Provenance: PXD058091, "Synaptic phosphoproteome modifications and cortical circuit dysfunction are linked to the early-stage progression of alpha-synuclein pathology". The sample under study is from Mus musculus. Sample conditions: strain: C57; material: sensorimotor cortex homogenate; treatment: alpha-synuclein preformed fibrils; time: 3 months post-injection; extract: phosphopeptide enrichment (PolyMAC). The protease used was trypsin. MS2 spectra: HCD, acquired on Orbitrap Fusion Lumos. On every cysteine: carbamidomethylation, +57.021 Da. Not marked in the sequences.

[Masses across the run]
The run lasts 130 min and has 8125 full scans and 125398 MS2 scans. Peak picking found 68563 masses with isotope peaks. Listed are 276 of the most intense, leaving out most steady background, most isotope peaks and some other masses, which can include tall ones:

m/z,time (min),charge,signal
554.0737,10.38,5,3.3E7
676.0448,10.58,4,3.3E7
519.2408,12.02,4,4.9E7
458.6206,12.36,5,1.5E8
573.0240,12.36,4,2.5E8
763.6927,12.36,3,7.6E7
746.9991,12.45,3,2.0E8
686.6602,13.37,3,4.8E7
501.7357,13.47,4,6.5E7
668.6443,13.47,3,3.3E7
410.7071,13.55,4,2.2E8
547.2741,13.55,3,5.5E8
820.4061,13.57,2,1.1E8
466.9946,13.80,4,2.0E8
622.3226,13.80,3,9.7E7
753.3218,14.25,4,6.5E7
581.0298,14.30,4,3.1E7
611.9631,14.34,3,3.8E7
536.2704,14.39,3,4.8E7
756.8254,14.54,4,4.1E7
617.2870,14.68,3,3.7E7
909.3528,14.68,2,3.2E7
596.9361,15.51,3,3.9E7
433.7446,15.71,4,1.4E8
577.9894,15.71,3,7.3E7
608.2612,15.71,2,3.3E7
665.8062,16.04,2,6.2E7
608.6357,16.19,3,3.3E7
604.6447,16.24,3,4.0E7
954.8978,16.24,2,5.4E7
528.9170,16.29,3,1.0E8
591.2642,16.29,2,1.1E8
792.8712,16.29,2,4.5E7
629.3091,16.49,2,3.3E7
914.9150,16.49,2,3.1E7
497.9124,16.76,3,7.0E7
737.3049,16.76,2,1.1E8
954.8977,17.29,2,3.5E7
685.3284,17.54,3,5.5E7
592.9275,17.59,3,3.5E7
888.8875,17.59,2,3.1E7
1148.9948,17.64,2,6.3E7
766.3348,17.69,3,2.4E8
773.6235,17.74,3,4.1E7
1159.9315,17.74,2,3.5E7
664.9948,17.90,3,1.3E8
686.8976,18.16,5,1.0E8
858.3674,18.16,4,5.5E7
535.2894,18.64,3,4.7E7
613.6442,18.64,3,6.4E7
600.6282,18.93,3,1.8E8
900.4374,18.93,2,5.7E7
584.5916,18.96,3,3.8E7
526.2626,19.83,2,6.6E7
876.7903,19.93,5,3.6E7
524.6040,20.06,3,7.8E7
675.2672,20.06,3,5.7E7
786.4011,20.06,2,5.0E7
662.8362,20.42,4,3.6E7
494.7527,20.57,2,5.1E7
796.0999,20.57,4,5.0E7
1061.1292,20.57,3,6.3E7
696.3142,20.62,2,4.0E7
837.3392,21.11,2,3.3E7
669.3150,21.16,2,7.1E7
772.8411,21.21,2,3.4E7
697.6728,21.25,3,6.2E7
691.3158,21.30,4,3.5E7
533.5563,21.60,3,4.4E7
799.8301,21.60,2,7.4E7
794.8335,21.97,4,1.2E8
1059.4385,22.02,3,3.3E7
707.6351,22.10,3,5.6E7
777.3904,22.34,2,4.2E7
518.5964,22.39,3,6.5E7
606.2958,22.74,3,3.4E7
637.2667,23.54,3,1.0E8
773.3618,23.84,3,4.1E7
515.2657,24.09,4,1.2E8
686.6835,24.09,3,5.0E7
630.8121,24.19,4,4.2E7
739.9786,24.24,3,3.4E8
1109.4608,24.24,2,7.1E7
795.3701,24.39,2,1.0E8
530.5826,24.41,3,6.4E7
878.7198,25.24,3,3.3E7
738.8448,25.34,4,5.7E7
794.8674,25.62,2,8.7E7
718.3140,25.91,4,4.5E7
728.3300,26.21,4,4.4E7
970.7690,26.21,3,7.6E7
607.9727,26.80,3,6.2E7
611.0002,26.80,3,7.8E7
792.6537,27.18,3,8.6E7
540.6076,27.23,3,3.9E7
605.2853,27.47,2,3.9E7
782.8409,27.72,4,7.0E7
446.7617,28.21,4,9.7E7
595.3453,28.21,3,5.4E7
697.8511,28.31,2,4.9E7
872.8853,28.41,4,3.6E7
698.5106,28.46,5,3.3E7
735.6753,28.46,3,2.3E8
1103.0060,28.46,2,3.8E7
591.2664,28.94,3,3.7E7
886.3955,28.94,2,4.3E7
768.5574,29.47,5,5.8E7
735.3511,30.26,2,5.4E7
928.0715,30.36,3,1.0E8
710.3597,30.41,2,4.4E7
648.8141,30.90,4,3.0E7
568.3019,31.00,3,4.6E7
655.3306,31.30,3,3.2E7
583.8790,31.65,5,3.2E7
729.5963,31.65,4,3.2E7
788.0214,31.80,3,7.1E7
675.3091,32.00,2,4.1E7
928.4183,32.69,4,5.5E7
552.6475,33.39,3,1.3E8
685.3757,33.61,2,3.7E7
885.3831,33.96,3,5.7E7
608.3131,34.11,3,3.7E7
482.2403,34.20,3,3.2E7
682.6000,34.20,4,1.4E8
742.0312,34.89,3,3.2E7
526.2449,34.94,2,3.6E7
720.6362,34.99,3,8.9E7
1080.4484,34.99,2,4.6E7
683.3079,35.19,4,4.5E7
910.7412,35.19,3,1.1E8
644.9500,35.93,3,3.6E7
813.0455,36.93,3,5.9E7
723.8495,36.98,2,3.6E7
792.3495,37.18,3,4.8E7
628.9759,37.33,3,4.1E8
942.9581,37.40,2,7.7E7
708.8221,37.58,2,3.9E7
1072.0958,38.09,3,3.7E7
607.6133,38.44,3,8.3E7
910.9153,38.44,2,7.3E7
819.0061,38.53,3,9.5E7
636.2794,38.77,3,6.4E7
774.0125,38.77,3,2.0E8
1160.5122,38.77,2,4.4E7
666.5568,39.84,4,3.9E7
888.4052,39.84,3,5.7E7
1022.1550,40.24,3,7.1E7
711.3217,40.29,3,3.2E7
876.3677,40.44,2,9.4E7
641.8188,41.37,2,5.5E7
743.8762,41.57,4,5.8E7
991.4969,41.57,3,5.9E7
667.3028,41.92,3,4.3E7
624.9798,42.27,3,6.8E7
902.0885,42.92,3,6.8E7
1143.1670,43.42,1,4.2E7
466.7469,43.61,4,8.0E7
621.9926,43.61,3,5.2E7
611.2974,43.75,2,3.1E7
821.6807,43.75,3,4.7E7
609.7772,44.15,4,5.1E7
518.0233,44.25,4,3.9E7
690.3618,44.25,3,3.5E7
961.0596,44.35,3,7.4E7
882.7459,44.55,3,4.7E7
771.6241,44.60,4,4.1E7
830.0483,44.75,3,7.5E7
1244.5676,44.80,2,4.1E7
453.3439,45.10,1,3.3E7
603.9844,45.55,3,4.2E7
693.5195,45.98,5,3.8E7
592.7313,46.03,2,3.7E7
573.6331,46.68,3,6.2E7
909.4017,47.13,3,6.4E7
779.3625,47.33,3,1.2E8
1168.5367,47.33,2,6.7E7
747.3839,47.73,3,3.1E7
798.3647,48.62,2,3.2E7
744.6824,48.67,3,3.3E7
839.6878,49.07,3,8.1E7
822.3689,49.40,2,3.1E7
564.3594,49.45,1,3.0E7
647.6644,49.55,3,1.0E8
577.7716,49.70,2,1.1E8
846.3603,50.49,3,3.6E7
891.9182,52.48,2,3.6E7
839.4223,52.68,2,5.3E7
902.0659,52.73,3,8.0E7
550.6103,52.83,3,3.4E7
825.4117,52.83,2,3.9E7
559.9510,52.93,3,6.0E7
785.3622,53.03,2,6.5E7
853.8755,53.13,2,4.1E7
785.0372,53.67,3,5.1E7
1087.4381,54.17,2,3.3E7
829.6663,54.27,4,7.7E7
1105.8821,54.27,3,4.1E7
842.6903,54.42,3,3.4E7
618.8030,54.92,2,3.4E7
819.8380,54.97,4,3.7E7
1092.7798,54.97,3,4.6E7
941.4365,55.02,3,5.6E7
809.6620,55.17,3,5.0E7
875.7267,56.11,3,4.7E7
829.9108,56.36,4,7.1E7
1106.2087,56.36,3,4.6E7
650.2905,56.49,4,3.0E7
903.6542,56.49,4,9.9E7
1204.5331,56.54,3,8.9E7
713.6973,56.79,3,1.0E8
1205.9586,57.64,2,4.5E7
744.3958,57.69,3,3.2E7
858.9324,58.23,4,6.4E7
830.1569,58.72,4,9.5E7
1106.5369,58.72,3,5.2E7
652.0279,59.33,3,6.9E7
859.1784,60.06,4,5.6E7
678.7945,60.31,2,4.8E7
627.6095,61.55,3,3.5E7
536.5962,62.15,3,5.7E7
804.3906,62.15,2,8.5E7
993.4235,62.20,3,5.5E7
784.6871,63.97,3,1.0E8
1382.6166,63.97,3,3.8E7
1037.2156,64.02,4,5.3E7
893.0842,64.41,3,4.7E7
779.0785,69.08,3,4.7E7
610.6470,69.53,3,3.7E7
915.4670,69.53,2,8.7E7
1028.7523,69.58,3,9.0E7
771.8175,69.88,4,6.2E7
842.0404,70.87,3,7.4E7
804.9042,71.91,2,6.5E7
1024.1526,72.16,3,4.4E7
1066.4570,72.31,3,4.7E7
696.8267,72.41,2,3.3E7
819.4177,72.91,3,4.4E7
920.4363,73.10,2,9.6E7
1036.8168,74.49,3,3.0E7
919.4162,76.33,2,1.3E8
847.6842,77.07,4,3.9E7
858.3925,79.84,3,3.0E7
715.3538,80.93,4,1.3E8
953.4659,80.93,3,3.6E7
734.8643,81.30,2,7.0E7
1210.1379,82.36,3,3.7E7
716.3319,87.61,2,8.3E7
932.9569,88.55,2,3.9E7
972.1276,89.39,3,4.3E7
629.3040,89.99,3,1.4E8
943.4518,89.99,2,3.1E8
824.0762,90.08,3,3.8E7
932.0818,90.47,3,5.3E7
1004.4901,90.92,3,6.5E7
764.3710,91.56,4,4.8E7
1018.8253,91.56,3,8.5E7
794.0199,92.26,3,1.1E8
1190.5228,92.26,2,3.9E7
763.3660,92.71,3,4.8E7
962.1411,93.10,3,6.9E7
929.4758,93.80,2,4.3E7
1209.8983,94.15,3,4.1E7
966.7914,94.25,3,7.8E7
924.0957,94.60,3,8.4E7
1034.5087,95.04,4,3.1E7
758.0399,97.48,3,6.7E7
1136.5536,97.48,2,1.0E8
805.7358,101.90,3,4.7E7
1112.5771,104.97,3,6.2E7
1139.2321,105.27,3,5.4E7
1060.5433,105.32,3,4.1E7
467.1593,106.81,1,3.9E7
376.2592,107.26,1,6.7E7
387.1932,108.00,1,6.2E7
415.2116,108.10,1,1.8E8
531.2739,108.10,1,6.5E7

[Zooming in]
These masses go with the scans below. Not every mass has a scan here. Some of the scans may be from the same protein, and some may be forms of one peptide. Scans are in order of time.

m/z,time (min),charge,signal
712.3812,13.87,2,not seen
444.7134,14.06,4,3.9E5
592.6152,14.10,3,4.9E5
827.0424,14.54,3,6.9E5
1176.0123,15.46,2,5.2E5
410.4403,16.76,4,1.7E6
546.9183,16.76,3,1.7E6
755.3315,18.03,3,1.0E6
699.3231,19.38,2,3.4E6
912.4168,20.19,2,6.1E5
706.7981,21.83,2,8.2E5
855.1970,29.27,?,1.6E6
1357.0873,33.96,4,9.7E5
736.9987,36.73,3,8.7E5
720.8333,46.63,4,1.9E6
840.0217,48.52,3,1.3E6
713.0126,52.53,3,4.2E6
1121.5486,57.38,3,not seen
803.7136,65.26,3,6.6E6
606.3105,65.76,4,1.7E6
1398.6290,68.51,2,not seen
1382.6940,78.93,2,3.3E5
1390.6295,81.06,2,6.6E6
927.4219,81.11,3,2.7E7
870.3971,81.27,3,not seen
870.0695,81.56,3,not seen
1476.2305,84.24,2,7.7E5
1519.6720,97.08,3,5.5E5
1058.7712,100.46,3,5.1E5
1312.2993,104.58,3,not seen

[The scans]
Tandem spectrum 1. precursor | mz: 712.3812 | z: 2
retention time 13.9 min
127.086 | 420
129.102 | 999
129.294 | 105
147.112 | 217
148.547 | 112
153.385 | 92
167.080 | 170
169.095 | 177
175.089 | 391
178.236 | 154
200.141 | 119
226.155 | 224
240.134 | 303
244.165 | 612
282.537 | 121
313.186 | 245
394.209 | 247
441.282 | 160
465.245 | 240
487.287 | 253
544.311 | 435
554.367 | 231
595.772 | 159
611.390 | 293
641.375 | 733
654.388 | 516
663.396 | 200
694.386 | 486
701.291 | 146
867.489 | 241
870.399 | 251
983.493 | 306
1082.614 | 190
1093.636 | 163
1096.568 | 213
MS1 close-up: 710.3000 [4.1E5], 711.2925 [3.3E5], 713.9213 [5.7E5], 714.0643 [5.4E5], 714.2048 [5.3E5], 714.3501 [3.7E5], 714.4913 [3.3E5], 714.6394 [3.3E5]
Leading candidate: KAQIITEKTS(ph)PK
Confidence: fairly high
Source protein: Reticulon-4 (Rtn4, Q99P72)
Peak assignments: 129.102 y1-H2O, 147.112 y1, 200.141 b2, 226.155 y2-H2O, 244.165 y2, 313.186 y3-H3PO4, 441.282 b4, 554.367 b5, 663.396 p-H3PO4++, 870.399 y7, 983.493 y8, 1082.614 b10-H3PO4, 1096.568 y9

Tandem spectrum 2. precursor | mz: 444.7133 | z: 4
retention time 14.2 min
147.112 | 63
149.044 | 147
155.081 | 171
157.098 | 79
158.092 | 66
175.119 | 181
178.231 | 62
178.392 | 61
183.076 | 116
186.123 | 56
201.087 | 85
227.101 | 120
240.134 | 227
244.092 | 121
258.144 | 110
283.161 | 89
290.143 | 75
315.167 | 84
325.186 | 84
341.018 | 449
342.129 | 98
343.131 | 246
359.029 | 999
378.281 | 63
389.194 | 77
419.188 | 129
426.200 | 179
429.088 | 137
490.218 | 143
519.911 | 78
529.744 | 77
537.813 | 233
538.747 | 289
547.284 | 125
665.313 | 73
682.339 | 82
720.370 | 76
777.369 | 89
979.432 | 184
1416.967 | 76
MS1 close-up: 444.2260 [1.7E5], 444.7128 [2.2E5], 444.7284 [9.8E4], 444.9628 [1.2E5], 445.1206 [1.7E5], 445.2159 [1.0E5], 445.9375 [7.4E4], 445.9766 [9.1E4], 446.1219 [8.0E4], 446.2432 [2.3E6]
Leading candidate: EAEEKLPSDTEKEDR
Confidence: high
Source protein: Reticulon-4 (Rtn4, Q99P72)
Peak assignments: 158.092 y1-NH3, 175.119 y1, 183.076 b2-H2O, 201.087 b2, 290.143 y2, 389.194 y6++, 419.188 y3, 490.218 y8++, 529.744 y9-H2O++, 538.747 y9++, 547.284 y4, 682.339 b6-H2O, 777.369 y6, 979.432 y8

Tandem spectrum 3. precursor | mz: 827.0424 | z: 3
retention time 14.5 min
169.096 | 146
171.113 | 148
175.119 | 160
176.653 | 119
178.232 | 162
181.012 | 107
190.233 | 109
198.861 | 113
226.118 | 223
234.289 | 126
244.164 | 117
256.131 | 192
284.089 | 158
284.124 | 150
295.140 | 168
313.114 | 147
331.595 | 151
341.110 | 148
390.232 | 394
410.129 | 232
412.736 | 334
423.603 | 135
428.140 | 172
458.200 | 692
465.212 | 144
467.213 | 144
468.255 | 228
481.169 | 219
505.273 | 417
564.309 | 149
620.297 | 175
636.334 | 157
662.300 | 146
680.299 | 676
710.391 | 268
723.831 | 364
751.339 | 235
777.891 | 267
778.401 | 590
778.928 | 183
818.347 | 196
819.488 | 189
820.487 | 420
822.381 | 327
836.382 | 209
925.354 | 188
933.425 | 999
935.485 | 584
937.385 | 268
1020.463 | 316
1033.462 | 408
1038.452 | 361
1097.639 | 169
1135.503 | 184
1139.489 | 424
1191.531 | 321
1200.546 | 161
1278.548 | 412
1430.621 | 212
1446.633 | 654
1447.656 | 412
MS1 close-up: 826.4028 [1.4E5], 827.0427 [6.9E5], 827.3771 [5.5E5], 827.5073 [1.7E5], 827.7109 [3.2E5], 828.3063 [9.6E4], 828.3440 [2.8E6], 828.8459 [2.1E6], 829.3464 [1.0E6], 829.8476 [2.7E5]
Leading candidate: KLAAGAES(ph)PQPASGNSPSEDDRSK
Confidence: fairly high
Source protein: Protein kinase C epsilon type (Prkce, P16054)
Peak assignments: 256.131 int. PAS, 467.213 y8++, 468.255 b10-H3PO4++, 505.273 y4, 620.297 y5, 710.391 b8-H3PO4, 723.831 y14++, 822.381 b17++, 836.382 y7, 933.425 y8, 935.485 b10-H3PO4, 1020.463 y9, 1033.462 b10, 1191.531 y11, 1278.548 y12, 1446.633 y14

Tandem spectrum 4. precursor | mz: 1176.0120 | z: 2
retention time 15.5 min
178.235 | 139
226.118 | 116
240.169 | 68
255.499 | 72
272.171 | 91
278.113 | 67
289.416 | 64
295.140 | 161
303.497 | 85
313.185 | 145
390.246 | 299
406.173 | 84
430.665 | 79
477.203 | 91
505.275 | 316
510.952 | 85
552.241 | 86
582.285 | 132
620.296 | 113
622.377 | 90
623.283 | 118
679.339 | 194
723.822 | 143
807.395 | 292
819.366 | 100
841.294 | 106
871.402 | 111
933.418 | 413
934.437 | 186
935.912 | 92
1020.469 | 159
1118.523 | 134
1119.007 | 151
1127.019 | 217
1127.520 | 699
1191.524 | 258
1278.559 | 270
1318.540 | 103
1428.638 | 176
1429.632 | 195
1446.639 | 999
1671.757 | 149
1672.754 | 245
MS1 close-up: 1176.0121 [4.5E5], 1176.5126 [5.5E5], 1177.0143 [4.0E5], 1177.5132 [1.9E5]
Compared with scan 3, the neutral mass is about 128.10 Da lighter. Recurring here: scan 3's y4, y5, y8, y9, y11, y12, y14 and y14++.
Leading candidate: LAAGAES(ph)PQPASGNSPSEDDRSK
Confidence: high
Source protein: Protein kinase C epsilon type (Prkce, P16054)
Peak assignments: 226.118 int. PQ, 313.185 b4, 390.246 y3, 505.275 y4, 582.285 b7-H3PO4, 620.296 y5, 679.339 b8-H3PO4, 723.822 y14++, 807.395 b9-H3PO4, 933.418 y8, 1020.469 y9, 1127.019 p-H3PO4++, 1191.524 y11, 1278.559 y12, 1428.638 y14-H2O, 1429.632 y14-NH3, 1446.639 y14, 1671.757 y16, 1672.754 y16 iso1

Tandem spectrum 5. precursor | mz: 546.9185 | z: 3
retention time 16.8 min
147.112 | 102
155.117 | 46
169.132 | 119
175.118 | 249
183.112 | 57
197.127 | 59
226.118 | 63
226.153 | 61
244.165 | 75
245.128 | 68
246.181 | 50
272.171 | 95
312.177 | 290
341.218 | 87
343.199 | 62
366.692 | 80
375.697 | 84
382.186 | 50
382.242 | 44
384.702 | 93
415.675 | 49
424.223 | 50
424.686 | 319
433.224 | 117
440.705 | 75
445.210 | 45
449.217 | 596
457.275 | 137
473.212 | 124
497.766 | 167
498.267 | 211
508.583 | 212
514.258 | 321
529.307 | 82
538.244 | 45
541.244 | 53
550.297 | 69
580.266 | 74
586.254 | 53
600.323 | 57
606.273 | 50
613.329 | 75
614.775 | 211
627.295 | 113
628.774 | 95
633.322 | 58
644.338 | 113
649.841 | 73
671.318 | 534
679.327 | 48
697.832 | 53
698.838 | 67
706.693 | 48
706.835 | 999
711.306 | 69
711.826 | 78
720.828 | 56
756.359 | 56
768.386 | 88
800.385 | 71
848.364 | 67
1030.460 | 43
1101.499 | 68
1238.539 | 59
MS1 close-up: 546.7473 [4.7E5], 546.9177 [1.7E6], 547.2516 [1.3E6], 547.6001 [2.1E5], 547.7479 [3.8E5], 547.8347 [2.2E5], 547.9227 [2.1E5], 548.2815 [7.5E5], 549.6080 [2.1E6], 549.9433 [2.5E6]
Leading candidate: KALS(ph)FDNRGEEHR
Confidence: high
Source protein: Protein kinase C epsilon type (Prkce, P16054)
Peak assignments: 175.118 y1, 183.112 b2-NH3, 312.177 y2, 382.242 b4-H3PO4, 440.705 y7-NH3++, 449.217 y7++, 514.258 p-H3PO4+++, 529.307 b5-H3PO4, 541.244 p-NH3+++, 580.266 y9++, 614.775 y10-H3PO4++, 627.295 b5, 644.338 b6-H3PO4, 671.318 y11-H3PO4++, 706.835 y12-H3PO4++, 711.306 y11-H2O++

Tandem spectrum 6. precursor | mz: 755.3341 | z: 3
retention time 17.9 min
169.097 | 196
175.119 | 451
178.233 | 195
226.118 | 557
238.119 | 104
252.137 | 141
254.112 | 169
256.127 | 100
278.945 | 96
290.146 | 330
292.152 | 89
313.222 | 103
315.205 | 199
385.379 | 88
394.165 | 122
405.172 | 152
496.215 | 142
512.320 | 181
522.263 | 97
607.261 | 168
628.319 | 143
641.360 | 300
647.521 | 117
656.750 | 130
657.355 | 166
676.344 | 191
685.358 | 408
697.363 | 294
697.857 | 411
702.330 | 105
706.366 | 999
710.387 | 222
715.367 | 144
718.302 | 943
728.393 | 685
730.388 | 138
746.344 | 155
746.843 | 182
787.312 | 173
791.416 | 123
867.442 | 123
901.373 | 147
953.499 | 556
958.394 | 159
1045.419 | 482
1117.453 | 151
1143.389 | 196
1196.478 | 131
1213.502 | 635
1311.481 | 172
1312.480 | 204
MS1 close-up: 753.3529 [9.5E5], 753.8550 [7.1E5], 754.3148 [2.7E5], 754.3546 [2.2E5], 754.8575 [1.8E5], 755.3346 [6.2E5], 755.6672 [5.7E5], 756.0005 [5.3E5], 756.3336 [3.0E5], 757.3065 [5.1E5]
Against scan 3, this peptide measures about 215.12 Da lighter. Moved by the same mass: that scan's y4 to 290.146 (y2 here), y5 to 405.172 (y3 here), y8 to 718.302 (y6 here).
Leading candidate: KLAAGAESPQPASGNS(ph)PSEDDR
Confidence: high
Source protein: Protein kinase C epsilon type (Prkce, P16054)
Peak assignments: 169.097 int. PA, 175.119 y1, 226.118 int. PQ, 238.119 int. PAS-H2O, 256.127 int. PAS, 290.146 y2, 313.222 b3, 394.165 y7-H3PO4++, 405.172 y3, 512.320 b6, 607.261 y12-H3PO4++, 641.360 b7, 710.387 b8-H2O, 718.302 y6, 728.393 b8, 787.312 y7-H3PO4, 901.373 y8-H3PO4, 953.499 b10, 958.394 y9-H3PO4, 1045.419 b21++, 1143.389 y10, 1213.502 y12-H3PO4, 1311.481 y12, 1312.480 y12 iso1

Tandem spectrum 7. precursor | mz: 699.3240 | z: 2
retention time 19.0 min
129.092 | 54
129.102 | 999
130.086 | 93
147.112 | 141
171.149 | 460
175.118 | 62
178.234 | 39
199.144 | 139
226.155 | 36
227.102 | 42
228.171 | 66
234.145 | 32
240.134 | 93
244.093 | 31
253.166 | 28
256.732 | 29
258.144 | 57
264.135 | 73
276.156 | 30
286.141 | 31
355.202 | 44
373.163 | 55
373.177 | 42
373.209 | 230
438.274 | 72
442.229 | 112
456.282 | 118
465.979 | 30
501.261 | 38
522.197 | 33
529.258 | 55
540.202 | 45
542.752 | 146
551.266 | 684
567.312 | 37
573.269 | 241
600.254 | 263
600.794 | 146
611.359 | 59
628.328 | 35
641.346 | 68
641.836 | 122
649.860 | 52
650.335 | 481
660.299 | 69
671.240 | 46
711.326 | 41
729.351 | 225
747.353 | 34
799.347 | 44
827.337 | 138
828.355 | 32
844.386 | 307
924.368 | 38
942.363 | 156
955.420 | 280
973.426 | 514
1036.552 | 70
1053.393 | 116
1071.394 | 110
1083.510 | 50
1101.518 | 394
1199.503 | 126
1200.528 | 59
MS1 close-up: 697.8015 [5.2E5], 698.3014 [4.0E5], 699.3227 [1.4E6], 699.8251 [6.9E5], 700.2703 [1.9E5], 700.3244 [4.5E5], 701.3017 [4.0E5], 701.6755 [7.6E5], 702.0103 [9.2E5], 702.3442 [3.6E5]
Leading candidate: VVKEDGVMS(ph)PEK
Confidence: high
Source protein: Reticulon-4 (Rtn4, Q99P72)
Peak assignments: 129.102 y1-H2O, 130.086 y1-NH3, 147.112 y1, 171.149 a2, 199.144 b2, 227.102 int. PE, 228.171 int. VK, 258.144 y2-H2O, 276.156 y2, 355.202 y3-H2O, 373.209 y3, 438.274 b4-H2O, 442.229 y4-H3PO4, 456.282 b4, 522.197 y4-H2O, 540.202 y4, 551.266 y10-H3PO4++, 573.269 y5-H3PO4, 600.254 y10++, 600.794 y11-H3PO4++, 628.328 b6, 650.335 p-H3PO4++, 671.240 y5, 729.351 y7-H3PO4, 827.337 y7, 844.386 y8-H3PO4, 942.363 y8, 973.426 y9-H3PO4, 1053.393 y9-H2O, 1071.394 y9, 1101.518 y10-H3PO4, 1199.503 y10

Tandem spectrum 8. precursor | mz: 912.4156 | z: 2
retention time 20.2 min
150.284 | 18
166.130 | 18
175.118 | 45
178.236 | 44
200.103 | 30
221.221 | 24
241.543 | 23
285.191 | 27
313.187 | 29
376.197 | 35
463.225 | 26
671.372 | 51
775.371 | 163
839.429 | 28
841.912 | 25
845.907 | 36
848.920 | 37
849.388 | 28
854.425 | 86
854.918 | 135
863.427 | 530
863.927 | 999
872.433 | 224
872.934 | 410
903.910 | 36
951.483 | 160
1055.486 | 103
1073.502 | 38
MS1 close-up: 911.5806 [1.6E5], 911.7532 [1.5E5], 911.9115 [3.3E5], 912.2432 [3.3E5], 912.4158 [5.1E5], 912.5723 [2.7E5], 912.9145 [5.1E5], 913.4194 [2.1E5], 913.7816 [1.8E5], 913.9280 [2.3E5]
Leading candidate: AGALMARPNS(ph)PQSSGSGR
Confidence: fairly high
Source protein: Ankyrin repeat domain-containing protein 63 (Ankrd63, A2ARS0)
Peak assignments: 175.118 y1, 200.103 b3, 285.191 a4, 313.187 b4, 376.197 y4, 463.225 y5, 671.372 b7, 775.371 y8, 863.427 p-H3PO4++, 863.927 p-H3PO4++ iso1, 903.910 p-NH3++, 951.483 b10-H3PO4, 1055.486 y11-H3PO4

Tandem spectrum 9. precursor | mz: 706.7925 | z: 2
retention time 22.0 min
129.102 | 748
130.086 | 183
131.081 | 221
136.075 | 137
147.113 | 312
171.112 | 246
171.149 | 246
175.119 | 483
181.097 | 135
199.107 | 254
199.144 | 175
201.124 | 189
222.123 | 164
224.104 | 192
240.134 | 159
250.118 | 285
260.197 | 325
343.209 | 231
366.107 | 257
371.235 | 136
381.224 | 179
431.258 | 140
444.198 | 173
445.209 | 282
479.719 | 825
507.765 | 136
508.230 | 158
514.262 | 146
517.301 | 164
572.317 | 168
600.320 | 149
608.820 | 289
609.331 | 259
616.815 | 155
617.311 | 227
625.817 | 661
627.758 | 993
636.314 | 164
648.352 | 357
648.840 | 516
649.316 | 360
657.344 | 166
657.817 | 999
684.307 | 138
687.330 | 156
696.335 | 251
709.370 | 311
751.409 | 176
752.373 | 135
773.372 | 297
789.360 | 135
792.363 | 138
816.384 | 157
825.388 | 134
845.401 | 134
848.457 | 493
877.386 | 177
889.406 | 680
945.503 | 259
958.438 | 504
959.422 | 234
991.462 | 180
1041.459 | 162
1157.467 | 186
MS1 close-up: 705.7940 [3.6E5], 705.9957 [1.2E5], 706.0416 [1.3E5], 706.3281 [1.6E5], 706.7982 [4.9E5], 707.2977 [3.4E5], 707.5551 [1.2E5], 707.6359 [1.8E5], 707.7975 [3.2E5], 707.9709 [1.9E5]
Leading candidate: SAPTS(ph)PCDQELK
Confidence: high
Source protein: Protein kinase C epsilon type (Prkce, P16054)
Peak assignments: 129.102 y1-H2O, 130.086 y1-NH3, 131.081 a2, 147.113 y1, 260.197 y2, 366.107 int. PTS(ph), 371.235 y3-H2O, 445.209 y7++, 479.719 y8-H3PO4++, 517.301 y4, 627.758 y10++, 792.363 y6, 889.406 y7, 958.438 y8-H3PO4, 1157.467 y9

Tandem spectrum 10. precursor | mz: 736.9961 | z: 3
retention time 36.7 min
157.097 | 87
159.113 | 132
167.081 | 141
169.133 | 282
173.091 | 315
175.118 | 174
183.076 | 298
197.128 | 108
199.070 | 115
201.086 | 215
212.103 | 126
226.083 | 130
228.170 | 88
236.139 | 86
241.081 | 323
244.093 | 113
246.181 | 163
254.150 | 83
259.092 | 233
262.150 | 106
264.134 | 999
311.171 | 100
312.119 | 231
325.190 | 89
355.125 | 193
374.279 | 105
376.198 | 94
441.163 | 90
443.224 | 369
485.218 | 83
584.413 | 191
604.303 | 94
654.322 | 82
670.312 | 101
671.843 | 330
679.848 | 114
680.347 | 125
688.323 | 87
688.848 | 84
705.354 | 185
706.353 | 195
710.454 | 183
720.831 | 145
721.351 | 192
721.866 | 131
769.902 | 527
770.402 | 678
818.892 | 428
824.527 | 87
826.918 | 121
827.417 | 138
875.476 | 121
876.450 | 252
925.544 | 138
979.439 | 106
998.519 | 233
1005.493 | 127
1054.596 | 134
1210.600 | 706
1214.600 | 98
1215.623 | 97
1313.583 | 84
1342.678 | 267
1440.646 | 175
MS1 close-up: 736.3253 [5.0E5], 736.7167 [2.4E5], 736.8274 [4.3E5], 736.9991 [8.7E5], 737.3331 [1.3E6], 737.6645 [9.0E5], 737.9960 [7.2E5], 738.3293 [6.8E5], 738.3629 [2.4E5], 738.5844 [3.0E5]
Leading candidate: EAEENPVGACESQGS(ph)PLKVK
Confidence: fairly high
Source protein: SH3 and PX domain-containing protein 2A (Sh3pxd2a, O89032)
Peak assignments: 173.091 a2, 183.076 b2-H2O, 201.086 b2, 228.170 y2-H2O, 246.181 y2, 254.150 int. PVG, 311.171 int. NPV, 312.119 b3-H2O, 374.279 y3, 441.163 b4-H2O, 485.218 int. PVGAC, 584.413 y5, 671.843 y13-H3PO4++, 710.454 y7-H3PO4, 720.831 y13++, 769.902 y15-H3PO4++, 770.402 y15-H3PO4++ iso1, 818.892 y15++, 826.918 y16-H3PO4++, 827.417 y16-H3PO4++ iso1, 925.544 y9-H3PO4, 1054.596 y10-H3PO4, 1342.678 y13-H3PO4, 1440.646 y13

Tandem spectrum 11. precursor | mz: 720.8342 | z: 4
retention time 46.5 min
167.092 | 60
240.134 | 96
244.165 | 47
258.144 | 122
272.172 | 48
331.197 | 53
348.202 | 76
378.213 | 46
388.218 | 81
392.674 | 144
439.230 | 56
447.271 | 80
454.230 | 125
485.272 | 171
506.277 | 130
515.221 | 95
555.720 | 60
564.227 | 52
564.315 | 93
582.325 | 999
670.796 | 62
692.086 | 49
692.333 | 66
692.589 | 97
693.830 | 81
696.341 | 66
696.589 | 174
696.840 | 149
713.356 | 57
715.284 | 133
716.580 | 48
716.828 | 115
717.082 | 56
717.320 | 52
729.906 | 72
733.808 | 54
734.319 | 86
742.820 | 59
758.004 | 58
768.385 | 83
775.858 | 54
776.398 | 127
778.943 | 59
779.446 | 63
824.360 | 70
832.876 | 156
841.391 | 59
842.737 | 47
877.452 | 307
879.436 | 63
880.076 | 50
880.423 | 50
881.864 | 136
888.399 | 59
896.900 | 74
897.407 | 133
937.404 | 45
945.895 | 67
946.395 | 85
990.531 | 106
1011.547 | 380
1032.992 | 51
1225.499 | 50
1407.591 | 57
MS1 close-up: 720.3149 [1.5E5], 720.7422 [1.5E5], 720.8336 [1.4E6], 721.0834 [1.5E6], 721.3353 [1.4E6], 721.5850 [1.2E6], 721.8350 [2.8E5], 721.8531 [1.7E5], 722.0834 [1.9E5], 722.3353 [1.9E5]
Leading candidate: KESLS(ph)ESRDLDGSYDQLTGHPPGPSK
Confidence: very low
Other candidates: KES(ph)LSESRDLDGSYDQLTGHPPGPSK (very low); KESLSES(ph)RDLDGSYDQLTGHPPGPSK (very low); KESLSESRDLDGS(ph)YDQLTGHPPGPSK (very low)
Source protein: Kv channel-interacting protein 2 (Kcnip2, Q3YAB3)
Peak assignments (first sequence): 240.134 b2-H2O, 258.144 b2, 331.197 y3, 388.218 y4, 439.230 y9++, 485.272 y5, 564.315 y6-H2O, 582.325 y6, 670.796 b11++, 693.830 b13-H3PO4++, 696.341 p-H3PO4++++, 696.589 p-H3PO4++++ iso1, 696.840 p-H3PO4++++ iso2, 716.580 p-NH3++++, 716.828 p-NH3++++ iso1, 717.082 p-NH3++++ iso2, 733.808 b13-H2O++, 742.820 b13++, 776.398 y8, 824.360 b14++, 832.876 b15-H3PO4++, 877.452 y9, 881.864 b15++, 896.900 b16-H3PO4++, 897.407 b16-H3PO4++ iso1, 945.895 b16++, 946.395 b16++ iso1, 990.531 y10

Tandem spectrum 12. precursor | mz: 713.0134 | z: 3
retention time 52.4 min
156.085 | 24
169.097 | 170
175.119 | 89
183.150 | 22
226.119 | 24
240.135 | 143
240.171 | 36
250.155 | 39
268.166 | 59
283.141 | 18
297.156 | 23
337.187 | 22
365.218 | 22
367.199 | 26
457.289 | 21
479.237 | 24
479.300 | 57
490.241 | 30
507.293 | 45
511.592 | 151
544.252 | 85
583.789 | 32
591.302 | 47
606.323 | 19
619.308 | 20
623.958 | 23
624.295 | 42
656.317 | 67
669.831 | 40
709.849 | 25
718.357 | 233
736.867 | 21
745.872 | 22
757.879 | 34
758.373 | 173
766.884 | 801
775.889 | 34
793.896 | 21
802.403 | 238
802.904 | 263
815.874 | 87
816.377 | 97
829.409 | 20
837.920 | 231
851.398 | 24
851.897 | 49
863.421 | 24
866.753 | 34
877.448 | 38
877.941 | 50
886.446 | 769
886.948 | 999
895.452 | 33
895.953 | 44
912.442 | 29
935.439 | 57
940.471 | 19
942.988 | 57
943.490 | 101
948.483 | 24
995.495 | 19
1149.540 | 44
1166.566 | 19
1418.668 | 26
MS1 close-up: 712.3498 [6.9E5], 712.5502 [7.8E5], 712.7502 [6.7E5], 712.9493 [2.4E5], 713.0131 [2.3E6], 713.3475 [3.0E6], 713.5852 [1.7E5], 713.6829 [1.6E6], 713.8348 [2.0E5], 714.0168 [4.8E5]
Leading candidate: GPLPAAPPTAPERQPS(ph)WER
Confidence: high
Source protein: Reticulon-4 (Rtn4, Q99P72)
Peak assignments: 169.097 int. PA, 175.119 y1, 226.119 int. QP, 240.135 int. PAA, 240.171 a3, 250.155 b3-H2O, 268.166 b3, 337.187 int. PAAP, 365.218 b4, 367.199 int. APPT, 479.300 a6, 490.241 y3, 507.293 b6, 583.789 y9-H3PO4++, 619.308 y10-H3PO4++, 623.958 y16+++, 624.295 y16+++ iso1, 656.317 y5-H3PO4, 669.831 y11-H3PO4++, 718.357 y12-H3PO4++, 766.884 y13-H3PO4++, 802.403 y14-H3PO4++, 802.904 y14-H3PO4++ iso1, 815.874 y13++, 816.377 y13++ iso1, 837.920 y15-H3PO4++, 851.398 y14++, 851.897 y14++ iso1, 886.446 y16-H3PO4++, 886.948 y16-H3PO4++ iso1, 935.439 y16++, 940.471 y7-H3PO4, 942.988 y17-H3PO4++, 943.490 y17-H3PO4++ iso1, 1166.566 y9-H3PO4

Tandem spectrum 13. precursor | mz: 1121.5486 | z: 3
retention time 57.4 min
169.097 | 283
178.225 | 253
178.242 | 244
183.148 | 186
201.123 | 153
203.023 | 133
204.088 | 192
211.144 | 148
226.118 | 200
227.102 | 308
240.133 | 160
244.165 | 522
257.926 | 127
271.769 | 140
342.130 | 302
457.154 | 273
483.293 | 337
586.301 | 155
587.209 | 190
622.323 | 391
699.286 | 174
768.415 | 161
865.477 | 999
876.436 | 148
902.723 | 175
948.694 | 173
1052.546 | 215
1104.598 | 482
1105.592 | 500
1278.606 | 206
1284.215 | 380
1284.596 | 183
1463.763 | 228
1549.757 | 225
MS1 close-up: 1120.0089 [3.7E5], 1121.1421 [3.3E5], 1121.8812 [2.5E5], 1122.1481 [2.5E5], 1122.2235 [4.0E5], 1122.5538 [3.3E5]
Leading candidate: LPEDDEPPARPPAPAGAS(ph)PLAEPAAPPSTPAAPK
Confidence: low
Source protein: Reticulon-4 (Rtn4, Q99P72), if the peptide is right
Peak assignments: 183.148 a2, 211.144 b2, 226.118 int. PAG, 240.133 int. APA, 244.165 y2, 342.130 int. PED, 457.154 int. PEDD, 483.293 y5, 699.286 b6, 768.415 y8, 865.477 y9, 1104.598 y12

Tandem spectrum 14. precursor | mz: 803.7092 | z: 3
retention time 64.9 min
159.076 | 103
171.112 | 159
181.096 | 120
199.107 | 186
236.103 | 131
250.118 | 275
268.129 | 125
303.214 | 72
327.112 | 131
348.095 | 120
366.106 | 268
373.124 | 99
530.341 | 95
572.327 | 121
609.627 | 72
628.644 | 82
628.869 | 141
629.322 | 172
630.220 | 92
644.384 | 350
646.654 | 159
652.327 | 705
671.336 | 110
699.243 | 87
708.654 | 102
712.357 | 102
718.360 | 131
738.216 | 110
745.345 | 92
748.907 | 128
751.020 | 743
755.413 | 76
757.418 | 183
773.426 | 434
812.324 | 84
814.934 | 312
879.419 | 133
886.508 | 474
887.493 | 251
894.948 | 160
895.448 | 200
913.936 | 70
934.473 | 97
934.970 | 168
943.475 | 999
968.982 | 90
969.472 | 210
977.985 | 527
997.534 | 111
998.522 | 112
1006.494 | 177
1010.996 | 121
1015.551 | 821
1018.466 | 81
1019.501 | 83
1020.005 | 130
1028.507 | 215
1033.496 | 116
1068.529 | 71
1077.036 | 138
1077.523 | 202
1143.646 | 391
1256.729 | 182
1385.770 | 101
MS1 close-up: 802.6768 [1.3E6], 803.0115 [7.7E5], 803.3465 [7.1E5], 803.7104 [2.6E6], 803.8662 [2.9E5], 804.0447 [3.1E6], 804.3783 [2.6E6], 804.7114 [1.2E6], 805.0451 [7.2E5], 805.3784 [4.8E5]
Relative to scan 9, the neutral mass is about 996.54 Da heavier. Shifted by that mass, divided by the ion's charge: that scan's y1 to 1143.646 (y9 here), y2 to 1256.729 (y10 here), y7++ to 943.475 (y15++ here).
Leading candidate: SAPTS(ph)PCDQELKELENNIRK
Confidence: high
Source protein: Protein kinase C epsilon type (Prkce, P16054)
Peak assignments: 159.076 b2, 171.112 int. PT-CO, 181.096 int. PT-H2O, 199.107 int. PT, 303.214 y2, 348.095 int. PTS(ph)-H2O, 366.106 int. PTS(ph), 530.341 y4, 572.327 y9++, 628.869 y10++, 630.220 int. PCDQE, 644.384 y5, 738.216 int. PTS(ph)PCD, 748.907 y12-NH3++, 751.020 y18+++, 755.413 y6-H2O, 757.418 y12++, 773.426 y6, 814.934 y13++, 886.508 y7, 894.948 y14++, 895.448 y14++ iso1, 934.473 y15-H2O++, 934.970 y15-NH3++, 943.475 y15++, 977.985 y16-H3PO4++, 997.534 y8-H2O, 998.522 y8-NH3, 1015.551 y8, 1018.466 y16-NH3++, 1028.507 y17-H3PO4++, 1077.036 y18-H3PO4++, 1143.646 y9, 1256.729 y10, 1385.770 y11

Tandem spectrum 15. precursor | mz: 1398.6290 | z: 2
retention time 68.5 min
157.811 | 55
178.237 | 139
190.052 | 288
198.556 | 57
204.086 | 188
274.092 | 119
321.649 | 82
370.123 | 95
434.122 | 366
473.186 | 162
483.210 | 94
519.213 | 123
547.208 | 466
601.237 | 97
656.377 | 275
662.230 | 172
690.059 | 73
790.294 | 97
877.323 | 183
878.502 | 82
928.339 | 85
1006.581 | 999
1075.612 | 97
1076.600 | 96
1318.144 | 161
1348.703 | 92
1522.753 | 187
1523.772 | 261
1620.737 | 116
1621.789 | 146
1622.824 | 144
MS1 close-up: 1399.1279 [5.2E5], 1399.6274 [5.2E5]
Leading candidate: (ac)-M(ox)EDIDQSSLVSSSADS(ph)PPRPPPAFK
Confidence: fairly high
Source protein: Reticulon-4 (Rtn4, Q99P72)
Peak assignments: 190.052 b1, 370.123 b3-CH4SO, 434.122 b3, 473.186 int. EDID, 483.210 b4-CH4SO, 519.213 a4, 547.208 b4, 656.377 y6, 662.230 b5, 790.294 b6, 877.323 b7, 1006.581 y9, 1075.612 y10-H3PO4, 1348.703 y13-H3PO4, 1522.753 y15-H3PO4, 1620.737 y15

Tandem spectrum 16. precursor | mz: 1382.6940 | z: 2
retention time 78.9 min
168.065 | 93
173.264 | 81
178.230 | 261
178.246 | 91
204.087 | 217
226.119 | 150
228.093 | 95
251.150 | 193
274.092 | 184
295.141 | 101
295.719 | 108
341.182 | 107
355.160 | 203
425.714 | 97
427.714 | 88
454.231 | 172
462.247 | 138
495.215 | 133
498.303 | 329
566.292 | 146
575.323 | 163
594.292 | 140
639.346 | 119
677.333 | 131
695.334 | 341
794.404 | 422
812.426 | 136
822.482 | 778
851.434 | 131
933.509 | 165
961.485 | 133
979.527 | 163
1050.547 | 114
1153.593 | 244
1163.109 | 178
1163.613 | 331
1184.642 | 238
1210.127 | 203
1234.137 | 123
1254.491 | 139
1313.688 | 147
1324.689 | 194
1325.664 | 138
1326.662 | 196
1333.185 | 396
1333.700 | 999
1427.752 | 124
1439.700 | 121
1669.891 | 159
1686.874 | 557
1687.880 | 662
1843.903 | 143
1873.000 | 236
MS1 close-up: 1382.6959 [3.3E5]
Leading candidate: LSAS(ph)PQEVGKPYLESFQPNLHITK picked at isotope +1
Confidence: medium
Other candidates: LS(ph)ASPQEVGKPYLESFQPNLHITK picked at isotope +1 (very low)
Source protein: Reticulon-4 (Rtn4, Q99P72)
Peak assignments (first sequence): 226.119 int. PQ, 251.150 int. LH, 341.182 b4-H3PO4, 355.160 int. PQE, 454.231 int. PQEV, 462.247 int. PNLH, 498.303 y4, 566.292 b6-H3PO4, 639.346 int. PQEVGK, 695.334 b7-H3PO4, 794.404 b8-H3PO4, 822.482 y7, 851.434 b9-H3PO4, 933.509 y8-NH3, 979.527 b10-H3PO4, 1050.547 y18++, 1163.109 y20++, 1163.613 y20++ iso1, 1184.642 y10, 1313.688 y11, 1325.664 y23++, 1333.185 p-H3PO4++, 1669.891 y14-NH3, 1686.874 y14, 1687.880 y14 iso1, 1843.903 b17-H3PO4

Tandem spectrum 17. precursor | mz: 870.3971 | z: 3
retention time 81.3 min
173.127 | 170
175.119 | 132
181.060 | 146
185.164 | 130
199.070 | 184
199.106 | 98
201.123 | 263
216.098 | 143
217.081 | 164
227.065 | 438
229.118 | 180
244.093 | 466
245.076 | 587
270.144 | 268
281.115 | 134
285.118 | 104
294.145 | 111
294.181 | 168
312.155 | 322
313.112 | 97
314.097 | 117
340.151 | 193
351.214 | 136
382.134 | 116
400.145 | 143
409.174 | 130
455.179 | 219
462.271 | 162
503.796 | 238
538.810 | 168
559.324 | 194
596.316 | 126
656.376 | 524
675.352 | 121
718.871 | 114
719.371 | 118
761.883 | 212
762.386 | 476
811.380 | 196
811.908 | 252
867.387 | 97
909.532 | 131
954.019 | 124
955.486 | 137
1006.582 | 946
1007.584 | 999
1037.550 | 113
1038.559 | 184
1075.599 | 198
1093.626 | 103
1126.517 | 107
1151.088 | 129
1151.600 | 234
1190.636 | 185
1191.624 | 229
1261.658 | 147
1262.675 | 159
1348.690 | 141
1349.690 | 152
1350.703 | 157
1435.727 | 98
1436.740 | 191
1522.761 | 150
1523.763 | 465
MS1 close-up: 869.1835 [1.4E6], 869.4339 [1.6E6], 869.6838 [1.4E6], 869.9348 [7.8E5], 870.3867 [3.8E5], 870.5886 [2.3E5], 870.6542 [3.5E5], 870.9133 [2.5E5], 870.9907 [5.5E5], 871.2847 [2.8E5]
Leading candidate: EDIDQSSLVSSSADS(ph)PPRPPPAFK picked at isotope +2
Confidence: medium
Source protein: Reticulon-4 (Rtn4, Q99P72), if the peptide is right
Peak assignments: 217.081 a2, 227.065 b2-H2O, 245.076 b2, 294.181 y2, 340.151 b3-H2O, 351.214 int. PPR, 455.179 b4-H2O, 462.271 y4, 503.796 y9++, 559.324 y5, 656.376 y6, 761.883 y15-H3PO4++, 762.386 y15-H3PO4++ iso1, 909.532 y8, 1006.582 y9, 1007.584 y9 iso1, 1075.599 y10-H3PO4, 1190.636 y11-H3PO4, 1261.658 y12-H3PO4, 1348.690 y13-H3PO4, 1349.690 y13-H3PO4 iso1, 1350.703 y13-H3PO4 iso2, 1435.727 y14-H3PO4, 1436.740 y14-H3PO4 iso1, 1522.761 y15-H3PO4, 1523.763 y15-H3PO4 iso1

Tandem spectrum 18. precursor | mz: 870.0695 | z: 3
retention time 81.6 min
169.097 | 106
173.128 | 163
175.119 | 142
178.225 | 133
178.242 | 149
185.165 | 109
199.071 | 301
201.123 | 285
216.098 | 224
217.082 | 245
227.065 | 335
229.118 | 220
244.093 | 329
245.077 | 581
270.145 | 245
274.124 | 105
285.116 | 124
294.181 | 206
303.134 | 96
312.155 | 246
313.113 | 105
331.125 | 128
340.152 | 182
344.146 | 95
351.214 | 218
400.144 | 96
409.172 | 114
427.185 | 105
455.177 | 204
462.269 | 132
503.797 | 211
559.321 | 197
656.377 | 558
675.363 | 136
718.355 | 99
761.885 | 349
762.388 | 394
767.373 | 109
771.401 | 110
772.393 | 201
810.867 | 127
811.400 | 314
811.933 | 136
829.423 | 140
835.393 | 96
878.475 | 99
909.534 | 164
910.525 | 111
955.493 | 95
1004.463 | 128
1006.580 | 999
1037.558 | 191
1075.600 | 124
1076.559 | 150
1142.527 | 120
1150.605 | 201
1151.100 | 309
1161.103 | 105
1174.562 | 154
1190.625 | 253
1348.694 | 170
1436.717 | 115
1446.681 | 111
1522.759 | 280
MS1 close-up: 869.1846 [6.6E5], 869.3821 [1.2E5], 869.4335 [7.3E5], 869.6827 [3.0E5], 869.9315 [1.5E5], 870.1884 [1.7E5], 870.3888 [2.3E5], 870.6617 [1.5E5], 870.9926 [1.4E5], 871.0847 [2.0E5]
Leading candidate: EDIDQSSLVSSSADS(ph)PPRPPPAFK picked at isotope +1
Confidence: high
Source protein: Reticulon-4 (Rtn4, Q99P72)
Peak assignments: 169.097 int. PA, 173.128 int. SL-CO, 201.123 int. SL, 216.098 int. QS, 217.082 a2, 227.065 b2-H2O, 229.118 int. DI, 244.093 int. DQ, 245.077 b2, 294.181 y2, 313.113 int. DQS-H2O, 331.125 int. DQS, 340.152 b3-H2O, 344.146 int. DID, 351.214 int. PPR, 455.177 b4-H2O, 462.269 y4, 503.797 y9++, 559.321 y5, 656.377 y6, 761.885 y15-H3PO4++, 762.388 y15-H3PO4++ iso1, 767.373 y14++, 810.867 y15++, 909.534 y8, 1006.580 y9, 1075.600 y10-H3PO4, 1190.625 y11-H3PO4, 1348.694 y13-H3PO4, 1446.681 y13, 1522.759 y15-H3PO4

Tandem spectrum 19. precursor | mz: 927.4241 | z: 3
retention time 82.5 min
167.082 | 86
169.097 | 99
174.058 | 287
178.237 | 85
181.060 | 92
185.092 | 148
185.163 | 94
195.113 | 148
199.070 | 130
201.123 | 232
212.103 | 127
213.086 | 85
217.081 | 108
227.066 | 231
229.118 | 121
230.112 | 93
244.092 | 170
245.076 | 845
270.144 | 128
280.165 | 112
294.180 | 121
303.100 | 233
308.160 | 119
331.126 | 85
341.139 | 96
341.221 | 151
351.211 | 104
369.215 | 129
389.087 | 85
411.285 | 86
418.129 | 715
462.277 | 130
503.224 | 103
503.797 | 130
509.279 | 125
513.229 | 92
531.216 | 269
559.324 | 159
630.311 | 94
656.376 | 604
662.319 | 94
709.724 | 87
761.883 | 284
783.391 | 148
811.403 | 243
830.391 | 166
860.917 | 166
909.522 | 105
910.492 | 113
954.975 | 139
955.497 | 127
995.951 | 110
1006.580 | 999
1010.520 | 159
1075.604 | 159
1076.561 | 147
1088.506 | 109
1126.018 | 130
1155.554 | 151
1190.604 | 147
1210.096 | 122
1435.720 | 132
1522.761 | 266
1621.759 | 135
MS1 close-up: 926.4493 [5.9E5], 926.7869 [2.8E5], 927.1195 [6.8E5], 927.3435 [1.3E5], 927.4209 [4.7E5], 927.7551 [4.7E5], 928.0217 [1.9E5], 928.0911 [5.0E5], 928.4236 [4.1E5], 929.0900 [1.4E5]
Against scan 15, the neutral mass is about 15.99 Da lighter. Recurring here: that scan's y6 and y9. Moved by the same mass: that scan's b1 to 174.058, b3 to 418.129, b4 to 531.216.
Leading candidate: (ac)-MEDIDQSSLVSSSADS(ph)PPRPPPAFK
Confidence: fairly high
Source protein: Reticulon-4 (Rtn4, Q99P72)
Peak assignments: 169.097 int. PA, 174.058 b1, 195.113 int. PP, 201.123 int. SL, 217.081 int. ED-CO, 227.066 int. ED-H2O, 229.118 int. DI, 244.092 int. DQ, 245.076 int. ED, 280.165 y5++, 294.180 y2, 303.100 b2, 331.126 int. DQS, 351.211 int. PPR, 418.129 b3, 462.277 y4, 503.797 y9++, 531.216 b4, 559.324 y5, 656.376 y6, 761.883 y15-H3PO4++, 909.522 y8, 1006.580 y9, 1075.604 y10-H3PO4, 1155.554 y10-H2O, 1190.604 y23-H3PO4++, 1435.720 y14-H3PO4, 1522.761 y15-H3PO4

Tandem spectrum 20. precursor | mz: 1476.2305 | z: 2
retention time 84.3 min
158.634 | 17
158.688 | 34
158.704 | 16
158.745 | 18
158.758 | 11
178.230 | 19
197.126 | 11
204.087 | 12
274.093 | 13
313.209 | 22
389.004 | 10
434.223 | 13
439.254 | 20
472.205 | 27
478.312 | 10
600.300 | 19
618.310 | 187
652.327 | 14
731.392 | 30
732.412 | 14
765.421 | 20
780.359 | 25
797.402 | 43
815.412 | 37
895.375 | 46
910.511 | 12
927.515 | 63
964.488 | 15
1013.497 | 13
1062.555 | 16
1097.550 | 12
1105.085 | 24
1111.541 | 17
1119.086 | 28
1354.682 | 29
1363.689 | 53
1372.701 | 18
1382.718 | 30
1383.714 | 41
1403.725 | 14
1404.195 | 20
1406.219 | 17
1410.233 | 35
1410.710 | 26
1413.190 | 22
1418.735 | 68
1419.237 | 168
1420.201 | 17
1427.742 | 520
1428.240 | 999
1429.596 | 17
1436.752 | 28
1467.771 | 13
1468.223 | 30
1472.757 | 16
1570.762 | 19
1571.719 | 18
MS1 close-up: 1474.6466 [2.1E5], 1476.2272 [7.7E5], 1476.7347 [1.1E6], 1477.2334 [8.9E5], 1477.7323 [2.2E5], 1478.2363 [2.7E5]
Leading candidate: RRGS(ph)GSVDETLFALPAASEPVIPSSAEK
Confidence: low
Other candidates: RRGSGS(ph)VDETLFALPAASEPVIPSSAEK (very low)
Source protein: Reticulon-4 (Rtn4, Q99P72)
Peak assignments (first sequence): 313.209 b2, 434.223 y4, 439.254 b4-H3PO4, 600.300 y6-H2O, 618.310 y6, 731.392 y7, 780.359 b7, 797.402 b8-H3PO4, 895.375 b8, 927.515 y9, 1382.718 y14, 1383.714 y14 iso1

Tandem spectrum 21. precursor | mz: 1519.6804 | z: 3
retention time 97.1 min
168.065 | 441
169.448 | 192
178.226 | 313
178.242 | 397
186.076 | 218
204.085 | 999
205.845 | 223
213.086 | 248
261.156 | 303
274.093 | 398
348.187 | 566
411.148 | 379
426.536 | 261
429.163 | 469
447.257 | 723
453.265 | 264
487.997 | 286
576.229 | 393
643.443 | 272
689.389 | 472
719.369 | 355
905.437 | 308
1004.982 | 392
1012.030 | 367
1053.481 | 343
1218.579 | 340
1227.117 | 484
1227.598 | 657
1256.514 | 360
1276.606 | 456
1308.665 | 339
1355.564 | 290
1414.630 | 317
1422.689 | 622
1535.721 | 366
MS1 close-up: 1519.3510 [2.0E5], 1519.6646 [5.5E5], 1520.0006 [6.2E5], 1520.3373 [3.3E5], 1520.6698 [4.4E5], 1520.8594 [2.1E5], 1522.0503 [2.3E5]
Leading candidate: none found

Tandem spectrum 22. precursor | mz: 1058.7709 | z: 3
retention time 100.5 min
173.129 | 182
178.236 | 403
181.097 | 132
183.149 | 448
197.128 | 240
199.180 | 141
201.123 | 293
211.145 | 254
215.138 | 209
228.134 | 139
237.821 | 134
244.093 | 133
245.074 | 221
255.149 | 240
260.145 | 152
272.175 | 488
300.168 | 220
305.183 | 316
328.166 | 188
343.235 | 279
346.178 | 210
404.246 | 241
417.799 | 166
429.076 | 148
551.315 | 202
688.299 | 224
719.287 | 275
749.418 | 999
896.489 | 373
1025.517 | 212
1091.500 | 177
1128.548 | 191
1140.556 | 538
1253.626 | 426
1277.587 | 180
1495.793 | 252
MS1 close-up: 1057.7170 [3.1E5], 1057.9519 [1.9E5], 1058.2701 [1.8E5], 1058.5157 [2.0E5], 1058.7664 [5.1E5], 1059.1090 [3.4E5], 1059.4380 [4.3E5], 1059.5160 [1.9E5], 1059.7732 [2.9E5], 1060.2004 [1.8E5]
Leading candidate: MKES(ph)ETFSDS(ph)S(ph)PIEIIDEFPTFVSAK
Confidence: very low
Other candidates: MKES(ph)ETFS(ph)DSS(ph)PIEIIDEFPTFVSAK (very low); MKESETFS(ph)DS(ph)S(ph)PIEIIDEFPTFVSAK (very low); MKESET(ph)FSDS(ph)S(ph)PIEIIDEFPTFVSAK (very low)
Source protein: Reticulon-4 (Rtn4, Q99P72), if the peptide is right
Peak assignments (first sequence): 183.149 int. PI-CO, 201.123 y2-NH3, 211.145 int. PI, 245.074 int. DE, 260.145 b2, 305.183 y3, 328.166 int. FPT-H2O, 346.178 int. FPT, 404.246 y4, 551.315 y5, 688.299 b6-H3PO4, 749.418 y7, 896.489 y8, 1025.517 y9, 1140.556 y10, 1253.626 y11, 1495.793 y13

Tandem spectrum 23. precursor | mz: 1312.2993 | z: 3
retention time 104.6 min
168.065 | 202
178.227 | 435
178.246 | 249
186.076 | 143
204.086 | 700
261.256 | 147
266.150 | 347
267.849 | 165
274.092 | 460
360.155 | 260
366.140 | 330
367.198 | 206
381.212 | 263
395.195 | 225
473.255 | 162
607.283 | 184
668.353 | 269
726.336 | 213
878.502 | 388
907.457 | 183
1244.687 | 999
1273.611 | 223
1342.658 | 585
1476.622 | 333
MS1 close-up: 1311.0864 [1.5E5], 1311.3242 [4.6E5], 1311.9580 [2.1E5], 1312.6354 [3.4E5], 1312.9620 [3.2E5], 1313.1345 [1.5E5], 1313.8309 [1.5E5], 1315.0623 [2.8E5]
Leading candidate: EQPGNTVSSGQEDFPSVLFETAASLPSLS(ph)PLSTVSFK picked at isotope +1
Confidence: low
Other candidates: EQPGNTVSSGQEDFPSVLFETAASLPS(ph)LSPLSTVSFK picked at isotope +1 (very low)
Source protein: Reticulon-4 (Rtn4, Q99P72), if the peptide is right
Peak assignments (first sequence): 360.155 int. DFP, 381.212 y3, 668.353 y6, 726.336 b7, 878.502 y8, 1244.687 y12-H3PO4, 1342.658 y12, 1476.622 b14

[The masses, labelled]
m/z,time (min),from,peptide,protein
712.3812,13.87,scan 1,KAQIITEKTS(ph)PK,Rtn4
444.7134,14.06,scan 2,EAEEKLPSDTEKEDR,Rtn4
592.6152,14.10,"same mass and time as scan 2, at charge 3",EAEEKLPSDTEKEDR,Rtn4
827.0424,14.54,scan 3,KLAAGAES(ph)PQPASGNSPSEDDRSK,Prkce
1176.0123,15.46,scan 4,LAAGAES(ph)PQPASGNSPSEDDRSK,Prkce
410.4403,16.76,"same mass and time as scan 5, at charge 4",KALS(ph)FDNRGEEHR,Prkce
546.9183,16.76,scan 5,KALS(ph)FDNRGEEHR,Prkce
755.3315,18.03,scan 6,KLAAGAESPQPASGNS(ph)PSEDDR,Prkce
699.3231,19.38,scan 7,VVKEDGVMS(ph)PEK,Rtn4
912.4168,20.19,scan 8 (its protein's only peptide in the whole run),AGALMARPNS(ph)PQSSGSGR,Ankrd63 (rests on one peptide)
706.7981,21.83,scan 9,SAPTS(ph)PCDQELK,Prkce
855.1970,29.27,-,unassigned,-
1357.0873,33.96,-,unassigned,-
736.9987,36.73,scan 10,EAEENPVGACESQGS(ph)PLKVK,Sh3pxd2a
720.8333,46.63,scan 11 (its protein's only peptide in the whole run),KESLS(ph)ESRDLDGSYDQLTGHPPGPSK (site uncertain),Kcnip2 (rests on one peptide)
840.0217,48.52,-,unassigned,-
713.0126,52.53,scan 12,GPLPAAPPTAPERQPS(ph)WER,Rtn4
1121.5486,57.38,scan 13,LPEDDEPPARPPAPAGAS(ph)PLAEPAAPPSTPAAPK (uncertain),"Rtn4, if the peptide is right"
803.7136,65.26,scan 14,SAPTS(ph)PCDQELKELENNIRK,Prkce
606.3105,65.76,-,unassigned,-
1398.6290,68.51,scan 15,(ac)-M(ox)EDIDQSSLVSSSADS(ph)PPRPPPAFK,Rtn4
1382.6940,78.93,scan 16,LSAS(ph)PQEVGKPYLESFQPNLHITK picked at isotope +1 (site uncertain),Rtn4
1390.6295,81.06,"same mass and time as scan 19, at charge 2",(ac)-MEDIDQSSLVSSSADS(ph)PPRPPPAFK,Rtn4
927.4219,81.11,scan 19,(ac)-MEDIDQSSLVSSSADS(ph)PPRPPPAFK,Rtn4
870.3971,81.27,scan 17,EDIDQSSLVSSSADS(ph)PPRPPPAFK picked at isotope +2 (uncertain),"Rtn4, if the peptide is right"
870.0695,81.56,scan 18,EDIDQSSLVSSSADS(ph)PPRPPPAFK picked at isotope +1,Rtn4
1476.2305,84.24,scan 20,RRGS(ph)GSVDETLFALPAASEPVIPSSAEK (site uncertain),Rtn4
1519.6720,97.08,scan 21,unassigned,-
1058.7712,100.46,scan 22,MKES(ph)ETFSDS(ph)S(ph)PIEIIDEFPTFVSAK (only a guess),"Rtn4, if the peptide is right"
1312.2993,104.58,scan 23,EQPGNTVSSGQEDFPSVLFETAASLPSLS(ph)PLSTVSFK picked at isotope +1 (uncertain),"Rtn4, if the peptide is right"

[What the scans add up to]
- Scans 1, 2, 7, 12, 15, 16, 18, 19 and 20: 8 peptides of Reticulon-4 (Rtn4, Q99P72). These scans cover residues 1-25, 90-108, 162-189, 336-347, 480-491, 765-788 and 946-960 of its 1162 residues. Scans 13, 17, 22 and 23 may belong here too.
- Scans 3, 4, 5, 6, 9 and 14: 6 peptides of Protein kinase C epsilon type (Prkce, P16054). These scans cover residues 322-377 of its 737 residues.